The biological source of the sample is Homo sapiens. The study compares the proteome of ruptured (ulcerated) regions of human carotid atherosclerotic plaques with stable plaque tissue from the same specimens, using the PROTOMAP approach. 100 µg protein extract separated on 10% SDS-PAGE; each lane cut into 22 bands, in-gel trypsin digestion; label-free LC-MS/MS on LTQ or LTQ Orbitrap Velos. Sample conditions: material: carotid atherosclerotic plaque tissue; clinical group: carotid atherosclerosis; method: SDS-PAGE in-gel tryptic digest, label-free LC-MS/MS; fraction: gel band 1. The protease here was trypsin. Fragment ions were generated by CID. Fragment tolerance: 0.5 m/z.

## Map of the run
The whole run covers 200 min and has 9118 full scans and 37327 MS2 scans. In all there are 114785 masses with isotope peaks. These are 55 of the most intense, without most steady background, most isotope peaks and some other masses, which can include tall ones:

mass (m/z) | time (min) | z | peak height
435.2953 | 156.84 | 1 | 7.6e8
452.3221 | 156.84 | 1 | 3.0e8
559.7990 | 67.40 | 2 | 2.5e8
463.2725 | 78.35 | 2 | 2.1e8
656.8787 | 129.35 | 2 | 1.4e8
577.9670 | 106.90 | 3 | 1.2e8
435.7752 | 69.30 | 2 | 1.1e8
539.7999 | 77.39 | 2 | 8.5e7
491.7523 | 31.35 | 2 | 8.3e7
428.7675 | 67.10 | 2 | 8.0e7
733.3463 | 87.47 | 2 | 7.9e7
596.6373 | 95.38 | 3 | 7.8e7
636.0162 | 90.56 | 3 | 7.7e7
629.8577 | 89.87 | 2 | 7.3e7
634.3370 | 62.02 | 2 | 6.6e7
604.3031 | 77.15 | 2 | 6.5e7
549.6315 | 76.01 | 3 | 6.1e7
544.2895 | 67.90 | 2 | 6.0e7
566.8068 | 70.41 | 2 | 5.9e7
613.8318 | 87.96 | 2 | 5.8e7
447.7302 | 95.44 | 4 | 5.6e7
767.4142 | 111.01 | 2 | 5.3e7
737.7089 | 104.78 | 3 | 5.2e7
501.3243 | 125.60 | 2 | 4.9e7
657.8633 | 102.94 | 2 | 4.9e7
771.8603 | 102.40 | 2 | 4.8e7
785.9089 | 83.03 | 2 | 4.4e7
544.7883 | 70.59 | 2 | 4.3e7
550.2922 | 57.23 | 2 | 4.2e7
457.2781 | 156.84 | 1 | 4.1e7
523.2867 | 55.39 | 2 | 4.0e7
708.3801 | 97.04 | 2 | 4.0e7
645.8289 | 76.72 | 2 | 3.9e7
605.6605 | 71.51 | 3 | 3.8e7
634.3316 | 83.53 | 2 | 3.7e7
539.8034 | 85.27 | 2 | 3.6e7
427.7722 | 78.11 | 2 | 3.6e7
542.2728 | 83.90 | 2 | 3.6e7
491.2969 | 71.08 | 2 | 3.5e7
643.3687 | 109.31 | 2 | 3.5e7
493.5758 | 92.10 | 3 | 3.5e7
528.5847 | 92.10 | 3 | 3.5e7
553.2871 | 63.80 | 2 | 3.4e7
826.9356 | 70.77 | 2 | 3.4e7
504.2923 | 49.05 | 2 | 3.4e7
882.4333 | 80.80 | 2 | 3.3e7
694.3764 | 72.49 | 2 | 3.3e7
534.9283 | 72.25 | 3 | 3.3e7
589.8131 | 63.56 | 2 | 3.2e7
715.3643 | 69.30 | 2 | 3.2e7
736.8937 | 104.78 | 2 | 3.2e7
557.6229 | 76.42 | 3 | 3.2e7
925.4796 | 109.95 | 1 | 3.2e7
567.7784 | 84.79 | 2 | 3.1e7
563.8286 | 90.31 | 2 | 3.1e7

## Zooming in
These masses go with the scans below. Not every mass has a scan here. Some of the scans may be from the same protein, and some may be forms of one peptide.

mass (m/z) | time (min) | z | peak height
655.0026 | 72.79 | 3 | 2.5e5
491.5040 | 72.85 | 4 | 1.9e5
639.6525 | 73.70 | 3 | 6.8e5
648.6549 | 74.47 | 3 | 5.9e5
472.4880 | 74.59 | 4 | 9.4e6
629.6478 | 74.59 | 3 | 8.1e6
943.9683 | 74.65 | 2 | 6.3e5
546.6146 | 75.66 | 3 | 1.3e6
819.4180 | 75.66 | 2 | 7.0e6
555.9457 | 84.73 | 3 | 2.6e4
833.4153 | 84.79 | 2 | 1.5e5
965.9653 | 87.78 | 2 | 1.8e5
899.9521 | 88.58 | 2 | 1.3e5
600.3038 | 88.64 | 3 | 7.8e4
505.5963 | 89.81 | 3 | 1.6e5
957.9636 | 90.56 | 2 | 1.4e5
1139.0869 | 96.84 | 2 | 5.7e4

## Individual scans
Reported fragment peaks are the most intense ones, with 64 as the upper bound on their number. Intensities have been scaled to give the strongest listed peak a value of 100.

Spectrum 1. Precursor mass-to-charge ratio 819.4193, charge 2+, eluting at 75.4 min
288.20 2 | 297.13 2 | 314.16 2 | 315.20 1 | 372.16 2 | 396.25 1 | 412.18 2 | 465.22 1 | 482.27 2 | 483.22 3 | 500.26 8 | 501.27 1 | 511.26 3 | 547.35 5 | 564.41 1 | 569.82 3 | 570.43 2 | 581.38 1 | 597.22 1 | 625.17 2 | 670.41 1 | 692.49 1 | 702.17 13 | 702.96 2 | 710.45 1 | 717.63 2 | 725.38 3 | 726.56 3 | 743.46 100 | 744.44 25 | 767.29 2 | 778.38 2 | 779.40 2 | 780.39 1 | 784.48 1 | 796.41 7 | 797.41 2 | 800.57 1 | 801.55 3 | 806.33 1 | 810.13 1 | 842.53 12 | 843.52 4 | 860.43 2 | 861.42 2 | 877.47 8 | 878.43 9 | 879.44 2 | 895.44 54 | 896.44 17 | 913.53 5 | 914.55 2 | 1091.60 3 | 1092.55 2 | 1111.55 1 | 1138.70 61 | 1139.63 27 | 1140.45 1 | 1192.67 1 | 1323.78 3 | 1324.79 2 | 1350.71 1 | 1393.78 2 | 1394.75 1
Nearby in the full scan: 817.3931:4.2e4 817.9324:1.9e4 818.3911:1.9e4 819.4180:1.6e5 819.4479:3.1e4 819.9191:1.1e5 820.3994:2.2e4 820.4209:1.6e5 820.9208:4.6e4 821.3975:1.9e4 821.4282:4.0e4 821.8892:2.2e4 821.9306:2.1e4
Call: DAQGQPQAVPVSGDLR
Est. probability: 99%
Fragment ions: 288.20 y_2, 297.13 b_3-H2O, 372.16 b_4, 482.27 b_5-H2O, 483.22 b_5-NH3, 500.26 b_5, 501.27 b_5 isotope, 547.35 y_5, 569.82 y_11++, 725.38 b_7, 743.46 y_7, 744.44 y_7 isotope, 796.41 b_8, 797.41 b_8 isotope, 842.53 y_8, 843.52 y_8 isotope, 877.47 b_9-H2O, 878.43 b_9-NH3, 879.44 b_9-NH3 isotope, 895.44 b_9, 896.44 b_9 isotope, 913.53 y_9, 914.55 y_9 isotope, 1091.60 b_11, 1092.55 b_11 isotope, 1138.70 y_11, 1139.63 y_11 isotope, 1323.78 y_13, 1324.79 y_13 isotope, 1350.71 b_14

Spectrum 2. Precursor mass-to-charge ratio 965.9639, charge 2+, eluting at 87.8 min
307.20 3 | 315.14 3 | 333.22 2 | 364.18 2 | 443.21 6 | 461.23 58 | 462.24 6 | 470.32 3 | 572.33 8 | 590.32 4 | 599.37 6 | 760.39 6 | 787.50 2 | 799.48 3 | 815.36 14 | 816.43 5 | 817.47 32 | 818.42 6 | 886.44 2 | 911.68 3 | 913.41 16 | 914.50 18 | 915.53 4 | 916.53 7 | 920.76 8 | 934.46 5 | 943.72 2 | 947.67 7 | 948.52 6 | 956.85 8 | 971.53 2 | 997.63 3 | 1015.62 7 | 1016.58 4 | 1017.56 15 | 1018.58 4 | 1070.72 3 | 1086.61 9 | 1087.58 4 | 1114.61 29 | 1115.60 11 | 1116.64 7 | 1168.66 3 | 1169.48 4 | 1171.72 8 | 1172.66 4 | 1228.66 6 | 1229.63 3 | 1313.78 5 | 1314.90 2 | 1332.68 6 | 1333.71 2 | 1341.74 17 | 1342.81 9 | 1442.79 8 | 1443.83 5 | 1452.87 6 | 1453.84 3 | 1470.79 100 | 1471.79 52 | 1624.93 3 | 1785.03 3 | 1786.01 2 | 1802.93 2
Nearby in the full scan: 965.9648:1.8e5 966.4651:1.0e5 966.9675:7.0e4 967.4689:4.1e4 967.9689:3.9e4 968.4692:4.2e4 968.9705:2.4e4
Call: [+27.9949]-VRGEESEVTVGGLEPGC[+57.0215]K
Est. probability: 80%
Fragment ions: 307.20 y_2, 364.18 y_3, 443.21 y_4-H2O, 461.23 y_4, 462.24 y_4 isotope, 470.32 b_4, 572.33 y_5-H2O, 590.32 y_5, 599.37 b_5, 760.39 y_7, 787.50 a_7, 799.48 y_8-H2O, 815.36 b_7, 816.43 b_7 isotope, 817.47 y_8, 818.42 y_8 isotope, 886.44 a_8, 914.50 b_8, 915.53 b_8 isotope, 916.53 y_9, 956.85 p-H2O++, 997.63 b_9-H2O, 1015.62 b_9, 1016.58 b_9 isotope, 1017.56 y_10, 1018.58 y_10 isotope, 1086.61 a_10, 1114.61 b_10, 1115.60 b_10 isotope, 1171.72 b_11, 1172.66 b_11 isotope, 1313.78 a_13, 1332.68 y_13, 1333.71 y_13 isotope, 1341.74 b_13, 1342.81 b_13 isotope, 1442.79 a_14, 1452.87 b_14-H2O, 1470.79 b_14, 1471.79 b_14 isotope, 1624.93 b_16, 1785.03 b_17

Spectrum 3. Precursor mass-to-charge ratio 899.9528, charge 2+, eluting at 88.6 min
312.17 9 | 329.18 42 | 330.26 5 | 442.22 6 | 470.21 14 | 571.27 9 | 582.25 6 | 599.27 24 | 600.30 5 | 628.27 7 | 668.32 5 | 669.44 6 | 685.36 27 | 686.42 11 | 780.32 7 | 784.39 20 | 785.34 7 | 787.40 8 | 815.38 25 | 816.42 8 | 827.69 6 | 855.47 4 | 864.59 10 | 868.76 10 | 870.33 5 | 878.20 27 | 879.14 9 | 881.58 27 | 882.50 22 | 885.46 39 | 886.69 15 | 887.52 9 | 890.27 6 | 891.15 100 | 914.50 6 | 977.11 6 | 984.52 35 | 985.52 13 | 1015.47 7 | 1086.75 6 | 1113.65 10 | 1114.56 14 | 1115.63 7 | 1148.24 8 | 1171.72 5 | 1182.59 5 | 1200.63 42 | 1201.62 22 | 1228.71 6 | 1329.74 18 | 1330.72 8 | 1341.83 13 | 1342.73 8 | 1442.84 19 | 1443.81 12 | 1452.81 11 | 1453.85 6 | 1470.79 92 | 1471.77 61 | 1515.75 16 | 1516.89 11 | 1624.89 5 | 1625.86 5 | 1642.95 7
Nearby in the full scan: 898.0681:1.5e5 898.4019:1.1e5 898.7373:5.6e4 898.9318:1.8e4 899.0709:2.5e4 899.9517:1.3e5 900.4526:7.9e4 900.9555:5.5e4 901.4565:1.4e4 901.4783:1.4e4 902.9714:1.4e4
Call: [+27.9949]-VRGEESEVTVGGLEPGR
Est. probability: 90%
Fragment ions: 312.17 y_3-NH3, 329.18 y_3, 442.22 a_4, 470.21 b_4, 571.27 y_5, 582.25 b_5-NH3, 599.27 b_5, 600.30 b_5 isotope, 628.27 y_6, 685.36 y_7, 784.39 y_8, 785.34 y_8 isotope, 787.40 a_7, 815.38 b_7, 816.42 b_7 isotope, 885.46 y_9, 891.15 p-H2O++, 914.50 b_8, 984.52 y_10, 985.52 y_10 isotope, 1015.47 b_9, 1113.65 y_11, 1114.56 b_10, 1115.63 b_10 isotope, 1171.72 b_11, 1182.59 y_12-H2O, 1200.63 y_12, 1201.62 y_12 isotope, 1228.71 b_12, 1329.74 y_13, 1330.72 y_13 isotope, 1452.81 b_14-H2O, 1453.85 b_14-H2O isotope, 1470.79 b_14, 1471.77 b_14 isotope, 1515.75 y_15, 1516.89 y_15 isotope, 1624.89 b_16, 1625.86 b_16 isotope

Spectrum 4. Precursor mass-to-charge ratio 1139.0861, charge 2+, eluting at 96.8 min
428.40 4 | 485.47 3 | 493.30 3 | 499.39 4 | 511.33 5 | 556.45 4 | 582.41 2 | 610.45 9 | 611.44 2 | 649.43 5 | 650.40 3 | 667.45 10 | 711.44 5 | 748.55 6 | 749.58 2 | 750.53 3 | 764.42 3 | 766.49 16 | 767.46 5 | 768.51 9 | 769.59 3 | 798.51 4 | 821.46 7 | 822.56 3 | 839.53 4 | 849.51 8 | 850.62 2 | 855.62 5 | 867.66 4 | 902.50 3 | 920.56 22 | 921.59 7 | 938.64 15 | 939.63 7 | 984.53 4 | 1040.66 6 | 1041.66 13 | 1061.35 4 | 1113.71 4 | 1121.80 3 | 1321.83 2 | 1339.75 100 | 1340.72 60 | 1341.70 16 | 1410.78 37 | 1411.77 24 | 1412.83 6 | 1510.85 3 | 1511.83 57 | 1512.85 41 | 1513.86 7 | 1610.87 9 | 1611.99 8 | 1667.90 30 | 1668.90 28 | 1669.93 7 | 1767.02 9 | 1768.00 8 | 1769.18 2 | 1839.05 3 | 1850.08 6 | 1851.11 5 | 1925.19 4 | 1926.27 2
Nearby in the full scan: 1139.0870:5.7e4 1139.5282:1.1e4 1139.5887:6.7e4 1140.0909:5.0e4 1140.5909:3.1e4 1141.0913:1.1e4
Call: VGPVSAVGVTAPEEESPD[+57.0215]APLAK
Est. probability: 55%
Alternatives: VGPVSAVGVTAPEEE[+57.0215]SPDAPLAK (15%)
Fragment ions for the leading candidate: 428.40 y_4, 493.30 b_6-H2O, 499.39 y_5, 511.33 b_6, 582.41 a_7, 610.45 b_7, 611.44 b_7 isotope, 649.43 b_8-H2O, 667.45 b_8, 748.55 b_9-H2O, 749.58 b_9-H2O isotope, 750.53 y_7-H2O, 766.49 b_9, 767.46 b_9 isotope, 768.51 y_7, 769.59 y_7 isotope, 839.53 a_10, 849.51 b_10-H2O, 850.62 b_10-H2O isotope, 855.62 y_8, 867.66 b_10, 920.56 b_11-H2O, 938.64 b_11, 939.63 b_11 isotope, 984.53 y_9, 1061.35 y_21++, 1113.71 y_10, 1321.83 y_12-H2O, 1339.75 y_12, 1340.72 y_12 isotope, 1410.78 y_13, 1411.77 y_13 isotope, 1511.83 y_14, 1512.85 y_14 isotope, 1610.87 y_15, 1611.99 y_15 isotope, 1667.90 y_16, 1668.90 y_16 isotope, 1767.02 y_17, 1768.00 y_17 isotope, 1850.08 b_19, 1851.11 b_19 isotope

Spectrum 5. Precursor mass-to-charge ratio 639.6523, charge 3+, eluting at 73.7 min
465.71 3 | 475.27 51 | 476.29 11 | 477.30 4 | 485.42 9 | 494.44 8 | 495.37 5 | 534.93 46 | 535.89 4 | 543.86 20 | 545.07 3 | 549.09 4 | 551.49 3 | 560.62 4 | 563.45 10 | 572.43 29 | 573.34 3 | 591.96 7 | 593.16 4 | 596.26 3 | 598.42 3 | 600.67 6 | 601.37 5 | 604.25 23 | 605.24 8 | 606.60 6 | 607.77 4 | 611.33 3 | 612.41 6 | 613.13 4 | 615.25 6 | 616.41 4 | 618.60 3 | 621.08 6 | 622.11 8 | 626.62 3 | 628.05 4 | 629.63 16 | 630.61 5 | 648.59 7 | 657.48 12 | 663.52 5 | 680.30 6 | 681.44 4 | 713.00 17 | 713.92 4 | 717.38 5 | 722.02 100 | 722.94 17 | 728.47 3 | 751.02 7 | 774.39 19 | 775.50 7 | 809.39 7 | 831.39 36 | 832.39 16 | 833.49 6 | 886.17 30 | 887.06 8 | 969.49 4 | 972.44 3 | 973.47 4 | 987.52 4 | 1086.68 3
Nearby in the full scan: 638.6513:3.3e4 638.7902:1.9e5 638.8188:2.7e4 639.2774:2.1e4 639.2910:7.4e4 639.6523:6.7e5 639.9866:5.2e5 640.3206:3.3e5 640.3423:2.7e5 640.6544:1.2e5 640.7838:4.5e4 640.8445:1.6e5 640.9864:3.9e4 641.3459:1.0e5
Call: VRGEESEVTVGGLEPGC[+71.0371]K
Est. probability: 35%
Fragment ions: 465.71 y_9++, 475.27 y_4, 476.29 y_4 isotope, 485.42 b_9-H2O++, 534.93 b_10-H2O++, 543.86 b_10++, 563.45 b_11-H2O++, 572.43 b_11++, 604.25 y_5, 605.24 y_5 isotope, 657.48 b_13++, 713.00 b_14-H2O++, 717.38 y_6, 722.02 b_14++, 774.39 y_7, 775.50 y_7 isotope, 831.39 y_8, 832.39 y_8 isotope, 886.17 b_17++, 969.49 b_9-H2O, 987.52 b_9

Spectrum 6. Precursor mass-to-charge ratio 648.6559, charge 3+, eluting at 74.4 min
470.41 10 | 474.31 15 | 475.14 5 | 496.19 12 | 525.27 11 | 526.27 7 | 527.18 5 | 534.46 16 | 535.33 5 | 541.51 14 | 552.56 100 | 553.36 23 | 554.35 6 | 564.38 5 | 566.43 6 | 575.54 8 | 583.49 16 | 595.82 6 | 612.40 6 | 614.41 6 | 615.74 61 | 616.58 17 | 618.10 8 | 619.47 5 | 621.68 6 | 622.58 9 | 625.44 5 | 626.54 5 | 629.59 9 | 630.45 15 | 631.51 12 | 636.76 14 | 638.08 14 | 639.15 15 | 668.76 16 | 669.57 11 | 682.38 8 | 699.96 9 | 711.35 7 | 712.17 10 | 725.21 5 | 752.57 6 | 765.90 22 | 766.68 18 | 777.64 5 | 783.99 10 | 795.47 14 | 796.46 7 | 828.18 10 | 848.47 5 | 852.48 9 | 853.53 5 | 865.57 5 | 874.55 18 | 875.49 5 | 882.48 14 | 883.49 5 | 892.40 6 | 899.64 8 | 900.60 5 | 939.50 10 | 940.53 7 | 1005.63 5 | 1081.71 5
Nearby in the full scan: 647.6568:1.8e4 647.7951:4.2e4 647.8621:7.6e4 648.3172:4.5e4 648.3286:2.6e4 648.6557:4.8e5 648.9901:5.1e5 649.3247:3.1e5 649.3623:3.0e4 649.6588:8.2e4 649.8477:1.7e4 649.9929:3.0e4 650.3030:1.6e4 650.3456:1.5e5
Call: VPGHEDGVTISGLEPD[+57.0215]HK
Est. probability: 20%
Alternatives: VPGHEDGVTISGLEPDH[+57.0215]K (20%); VPGHEDGVTISGLE[+57.0215]PDHK (15%); VPGHED[+57.0215]GVTISGLEPDHK (5%)
Fragment ions for the leading candidate: 470.41 y_8++, 575.54 b_12++, 583.49 y_16+++, 615.74 y_17+++, 682.38 y_5, 795.47 y_6, 796.46 y_6 isotope, 852.48 y_7, 853.53 y_7 isotope, 874.55 y_16++ or b_9-H2O, 892.40 b_9, 899.64 b_17++, 939.50 y_8, 940.53 y_8 isotope, 1005.63 b_10

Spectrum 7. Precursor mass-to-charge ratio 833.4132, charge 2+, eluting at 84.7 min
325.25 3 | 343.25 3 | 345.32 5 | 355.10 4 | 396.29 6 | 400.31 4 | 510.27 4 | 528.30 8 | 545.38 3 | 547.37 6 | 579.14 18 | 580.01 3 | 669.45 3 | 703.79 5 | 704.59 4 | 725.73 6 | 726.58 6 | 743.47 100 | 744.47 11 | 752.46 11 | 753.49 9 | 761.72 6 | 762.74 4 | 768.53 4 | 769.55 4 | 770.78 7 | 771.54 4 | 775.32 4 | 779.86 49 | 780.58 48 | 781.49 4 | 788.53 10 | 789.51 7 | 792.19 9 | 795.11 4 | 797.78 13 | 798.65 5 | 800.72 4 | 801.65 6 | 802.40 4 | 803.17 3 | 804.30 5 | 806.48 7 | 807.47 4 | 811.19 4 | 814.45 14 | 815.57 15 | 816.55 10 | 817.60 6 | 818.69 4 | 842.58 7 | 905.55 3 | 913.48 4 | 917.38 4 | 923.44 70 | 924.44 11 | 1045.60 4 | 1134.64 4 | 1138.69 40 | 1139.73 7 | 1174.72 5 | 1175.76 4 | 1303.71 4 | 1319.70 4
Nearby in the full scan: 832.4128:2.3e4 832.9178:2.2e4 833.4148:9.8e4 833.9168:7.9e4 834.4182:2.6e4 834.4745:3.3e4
Compared with scan 1, the neutral mass is about 27.99 Da heavier. Shared peaks include scan 1's y_5, y_7, y_8, y_9 and y_11. Shifted by that mass: scan 1's b_4 to 400.31, b_5 to 528.30, b_9 to 923.44.
Call: [+27.9949]-DAQGQPQAVPVSGDLR
Est. probability: 85%
Fragment ions: 325.25 b_3-H2O, 343.25 b_3, 400.31 b_4, 510.27 b_5-H2O, 528.30 b_5, 547.37 y_5, 743.47 y_7, 744.47 y_7 isotope, 806.48 b_8-H2O, 842.58 y_8, 905.55 b_9-H2O, 913.48 y_9, 923.44 b_9, 924.44 b_9 isotope, 1138.69 y_11, 1139.73 y_11 isotope

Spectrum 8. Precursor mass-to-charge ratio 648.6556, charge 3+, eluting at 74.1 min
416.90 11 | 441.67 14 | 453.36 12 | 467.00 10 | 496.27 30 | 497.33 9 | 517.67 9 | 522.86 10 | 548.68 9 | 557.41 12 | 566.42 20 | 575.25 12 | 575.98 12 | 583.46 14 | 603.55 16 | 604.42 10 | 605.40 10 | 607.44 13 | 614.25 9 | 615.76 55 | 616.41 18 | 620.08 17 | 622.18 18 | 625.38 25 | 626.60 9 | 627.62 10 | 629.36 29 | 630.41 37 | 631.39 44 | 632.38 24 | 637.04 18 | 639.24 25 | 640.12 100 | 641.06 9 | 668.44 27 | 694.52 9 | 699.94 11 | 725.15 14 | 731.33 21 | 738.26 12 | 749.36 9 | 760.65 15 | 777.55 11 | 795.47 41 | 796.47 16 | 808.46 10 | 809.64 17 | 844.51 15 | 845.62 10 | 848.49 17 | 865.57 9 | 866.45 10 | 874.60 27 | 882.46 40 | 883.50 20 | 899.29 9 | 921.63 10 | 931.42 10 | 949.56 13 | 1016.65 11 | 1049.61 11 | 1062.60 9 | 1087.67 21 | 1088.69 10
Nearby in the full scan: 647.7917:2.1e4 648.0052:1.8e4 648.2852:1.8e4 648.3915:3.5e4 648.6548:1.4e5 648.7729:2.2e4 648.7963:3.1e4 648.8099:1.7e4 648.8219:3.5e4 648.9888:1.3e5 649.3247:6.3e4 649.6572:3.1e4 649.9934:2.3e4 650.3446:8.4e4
Call: VPGHED[+57.0215]GVTISGLEPDHK
Est. probability: 30%
Alternatives: VPGHE[+57.0215]DGVTISGLEPDHK (25%); VPGH[+57.0215]EDGVTISGLEPDHK (15%)
Fragment ions for the leading candidate: 496.27 y_4, 497.33 y_4 isotope, 575.25 b_11++, 615.76 y_17+++, 625.38 y_5, 725.15 b_14++, 731.33 b_7-H2O, 749.36 b_7, 777.55 y_14++ or y_7-H2O, 795.47 y_7, 796.47 y_7 isotope, 848.49 b_8, 874.60 y_16++, 882.46 y_8, 883.50 y_8 isotope, 949.56 b_9, 1062.60 b_10

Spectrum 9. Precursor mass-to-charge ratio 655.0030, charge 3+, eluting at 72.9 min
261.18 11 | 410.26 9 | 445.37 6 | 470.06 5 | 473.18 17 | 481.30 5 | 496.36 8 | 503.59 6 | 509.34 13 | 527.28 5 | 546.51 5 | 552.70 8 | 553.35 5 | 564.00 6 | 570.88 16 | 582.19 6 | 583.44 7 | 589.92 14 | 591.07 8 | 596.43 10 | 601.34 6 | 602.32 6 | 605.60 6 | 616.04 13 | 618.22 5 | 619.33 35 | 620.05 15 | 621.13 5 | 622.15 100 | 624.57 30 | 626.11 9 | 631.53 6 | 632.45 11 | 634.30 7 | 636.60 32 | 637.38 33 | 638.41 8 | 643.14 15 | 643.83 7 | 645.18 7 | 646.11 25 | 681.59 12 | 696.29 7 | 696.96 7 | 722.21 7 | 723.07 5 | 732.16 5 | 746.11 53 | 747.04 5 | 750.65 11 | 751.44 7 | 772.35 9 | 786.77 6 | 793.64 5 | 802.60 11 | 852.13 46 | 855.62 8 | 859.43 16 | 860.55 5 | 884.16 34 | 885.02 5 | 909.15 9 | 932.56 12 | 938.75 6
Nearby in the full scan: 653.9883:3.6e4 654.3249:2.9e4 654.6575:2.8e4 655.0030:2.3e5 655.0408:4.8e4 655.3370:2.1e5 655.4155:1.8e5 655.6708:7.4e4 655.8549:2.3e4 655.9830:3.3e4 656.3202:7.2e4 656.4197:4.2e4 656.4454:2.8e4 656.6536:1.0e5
Call: VPGHEDRVTISGLEPDNK
Est. probability: 99%
Fragment ions: 261.18 y_2, 473.18 y_4, 496.36 b_9++, 552.70 b_10++, 570.88 y_15+++, 589.92 y_16+++, 596.43 b_11++, 616.04 b_12-H2O++ or y_17-H2O+++, 622.15 y_17+++, 624.57 b_12++, 681.59 b_13++, 746.11 b_14++, 772.35 y_7, 852.13 b_16++, 855.62 y_15++, 859.43 y_8, 860.55 y_8 isotope, 884.16 y_16++, 909.15 b_17++, 932.56 y_17++

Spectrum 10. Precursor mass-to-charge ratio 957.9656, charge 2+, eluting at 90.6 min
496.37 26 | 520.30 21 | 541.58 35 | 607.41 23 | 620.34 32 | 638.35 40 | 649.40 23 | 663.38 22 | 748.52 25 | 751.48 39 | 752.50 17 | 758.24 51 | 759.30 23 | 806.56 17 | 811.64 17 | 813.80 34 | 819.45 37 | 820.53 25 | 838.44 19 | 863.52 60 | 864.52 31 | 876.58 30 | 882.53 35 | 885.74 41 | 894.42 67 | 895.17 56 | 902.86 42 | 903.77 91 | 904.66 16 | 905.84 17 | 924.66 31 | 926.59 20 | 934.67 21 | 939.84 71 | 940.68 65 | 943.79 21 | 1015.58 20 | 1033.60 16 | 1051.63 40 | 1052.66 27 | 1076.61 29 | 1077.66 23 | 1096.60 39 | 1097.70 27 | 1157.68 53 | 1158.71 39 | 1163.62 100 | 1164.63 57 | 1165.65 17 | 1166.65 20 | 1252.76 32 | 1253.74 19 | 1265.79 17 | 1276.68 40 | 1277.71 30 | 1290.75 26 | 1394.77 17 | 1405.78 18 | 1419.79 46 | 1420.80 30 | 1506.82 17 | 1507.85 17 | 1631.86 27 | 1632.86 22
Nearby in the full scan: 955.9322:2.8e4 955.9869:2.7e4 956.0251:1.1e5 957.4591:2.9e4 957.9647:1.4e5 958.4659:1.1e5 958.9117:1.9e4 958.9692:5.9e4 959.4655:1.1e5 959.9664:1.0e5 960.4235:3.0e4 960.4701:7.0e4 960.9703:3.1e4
Call: [+27.9949]-VPGHEDGVTISGLEPDHK
Est. probability: 70%
Fragment ions: 496.37 y_4, 520.30 a_5, 607.41 y_5-H2O, 663.38 b_6, 819.45 b_8, 882.53 y_8, 894.42 y_17++, 1015.58 b_10-H2O, 1033.60 b_10, 1096.60 y_10, 1097.70 y_10 isotope, 1252.76 y_12, 1253.74 y_12 isotope, 1290.75 b_13, 1419.79 b_14, 1420.80 b_14 isotope, 1631.86 b_16, 1632.86 b_16 isotope

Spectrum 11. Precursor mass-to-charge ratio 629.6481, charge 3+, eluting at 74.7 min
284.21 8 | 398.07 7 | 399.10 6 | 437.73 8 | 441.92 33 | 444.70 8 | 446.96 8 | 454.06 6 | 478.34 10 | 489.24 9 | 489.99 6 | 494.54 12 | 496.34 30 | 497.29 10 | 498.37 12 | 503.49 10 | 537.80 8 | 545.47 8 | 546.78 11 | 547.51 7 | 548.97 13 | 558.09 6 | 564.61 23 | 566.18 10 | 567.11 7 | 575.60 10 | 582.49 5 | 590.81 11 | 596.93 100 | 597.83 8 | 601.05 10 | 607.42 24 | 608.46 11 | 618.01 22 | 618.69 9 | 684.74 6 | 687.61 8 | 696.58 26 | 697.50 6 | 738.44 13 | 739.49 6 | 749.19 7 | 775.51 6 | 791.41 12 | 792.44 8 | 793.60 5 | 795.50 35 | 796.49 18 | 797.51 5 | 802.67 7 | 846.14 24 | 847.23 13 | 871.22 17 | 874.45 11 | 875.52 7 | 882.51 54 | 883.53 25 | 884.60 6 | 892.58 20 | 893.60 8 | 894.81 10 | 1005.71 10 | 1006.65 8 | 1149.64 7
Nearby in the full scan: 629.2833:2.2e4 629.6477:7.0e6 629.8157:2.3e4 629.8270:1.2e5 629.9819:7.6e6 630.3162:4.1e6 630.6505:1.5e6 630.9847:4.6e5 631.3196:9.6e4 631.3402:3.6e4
Call: VPGHEDGVTISGLEPDHK
Est. probability: 99%
Fragment ions: 284.21 y_2, 437.73 b_9-H2O++, 441.92 y_8++, 446.96 b_9++, 478.34 y_4-H2O, 494.54 b_10-H2O++, 496.34 y_4, 497.29 y_4 isotope, 498.37 y_9++, 503.49 b_10++, 537.80 b_11-H2O++, 545.47 y_15+++, 546.78 b_11++, 548.97 y_10++, 564.61 y_16+++, 575.60 b_12++, 596.93 y_17+++, 607.42 y_5-H2O or a_6, 618.01 y_12-H2O++, 687.61 b_14-H2O++, 696.58 b_14++, 738.44 y_6, 739.49 y_6 isotope, 749.19 y_14++, 791.41 b_8, 792.44 b_8 isotope, 795.50 y_7, 796.49 y_7 isotope, 802.67 b_16++, 846.14 y_16++, 871.22 b_17++, 874.45 b_9-H2O, 875.52 b_9-H2O isotope, 882.51 y_8, 883.53 y_8 isotope, 892.58 b_9, 893.60 b_9 isotope, 894.81 y_17++, 1005.71 b_10, 1149.64 b_12

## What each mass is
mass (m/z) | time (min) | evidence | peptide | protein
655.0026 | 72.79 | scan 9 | VPGHEDRVTISGLEPDNK | TNXB
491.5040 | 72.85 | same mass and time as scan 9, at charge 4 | VPGHEDRVTISGLEPDNK | TNXB
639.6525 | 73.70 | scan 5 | VRGEESEVTVGGLEPGC[+71.0371]K (only a guess) | TNXB, if the peptide is right
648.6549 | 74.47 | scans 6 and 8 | VPGHED[+57.0215]GVTISGLEPDHK (only a guess) | TNXB, if the peptide is right
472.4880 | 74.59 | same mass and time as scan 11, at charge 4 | VPGHEDGVTISGLEPDHK | TNXB
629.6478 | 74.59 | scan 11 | VPGHEDGVTISGLEPDHK | TNXB
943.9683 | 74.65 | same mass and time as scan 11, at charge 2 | VPGHEDGVTISGLEPDHK | TNXB
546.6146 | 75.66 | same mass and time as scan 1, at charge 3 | DAQGQPQAVPVSGDLR | TNXB
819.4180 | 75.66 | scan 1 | DAQGQPQAVPVSGDLR | TNXB
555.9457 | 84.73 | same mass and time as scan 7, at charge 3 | [+27.9949]-DAQGQPQAVPVSGDLR | TNXB
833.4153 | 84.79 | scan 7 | [+27.9949]-DAQGQPQAVPVSGDLR | TNXB
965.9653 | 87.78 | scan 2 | [+27.9949]-VRGEESEVTVGGLEPGC[+57.0215]K (uncertain) | TNXB, if the peptide is right
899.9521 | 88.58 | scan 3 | [+27.9949]-VRGEESEVTVGGLEPGR | TNXB
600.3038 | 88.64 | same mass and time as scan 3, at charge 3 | [+27.9949]-VRGEESEVTVGGLEPGR | TNXB
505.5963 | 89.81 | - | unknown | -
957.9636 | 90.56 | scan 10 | [+27.9949]-VPGHEDGVTISGLEPDHK (uncertain) | TNXB, if the peptide is right
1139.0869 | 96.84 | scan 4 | VGPVSAVGVTAPEEESPD[+57.0215]APLAK (uncertain) | TNXB, if the peptide is right

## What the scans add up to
- Scans 1, 3, 7, 9 and 11: 4 peptides of Tenascin-X (TNXB, P22105). These scans cover residues 2240-2257, 2349-2366, 2782-2798 and 3298-3313 of its 4244 residues. Scans 2, 4, 5, 6, 8 and 10 may belong here too.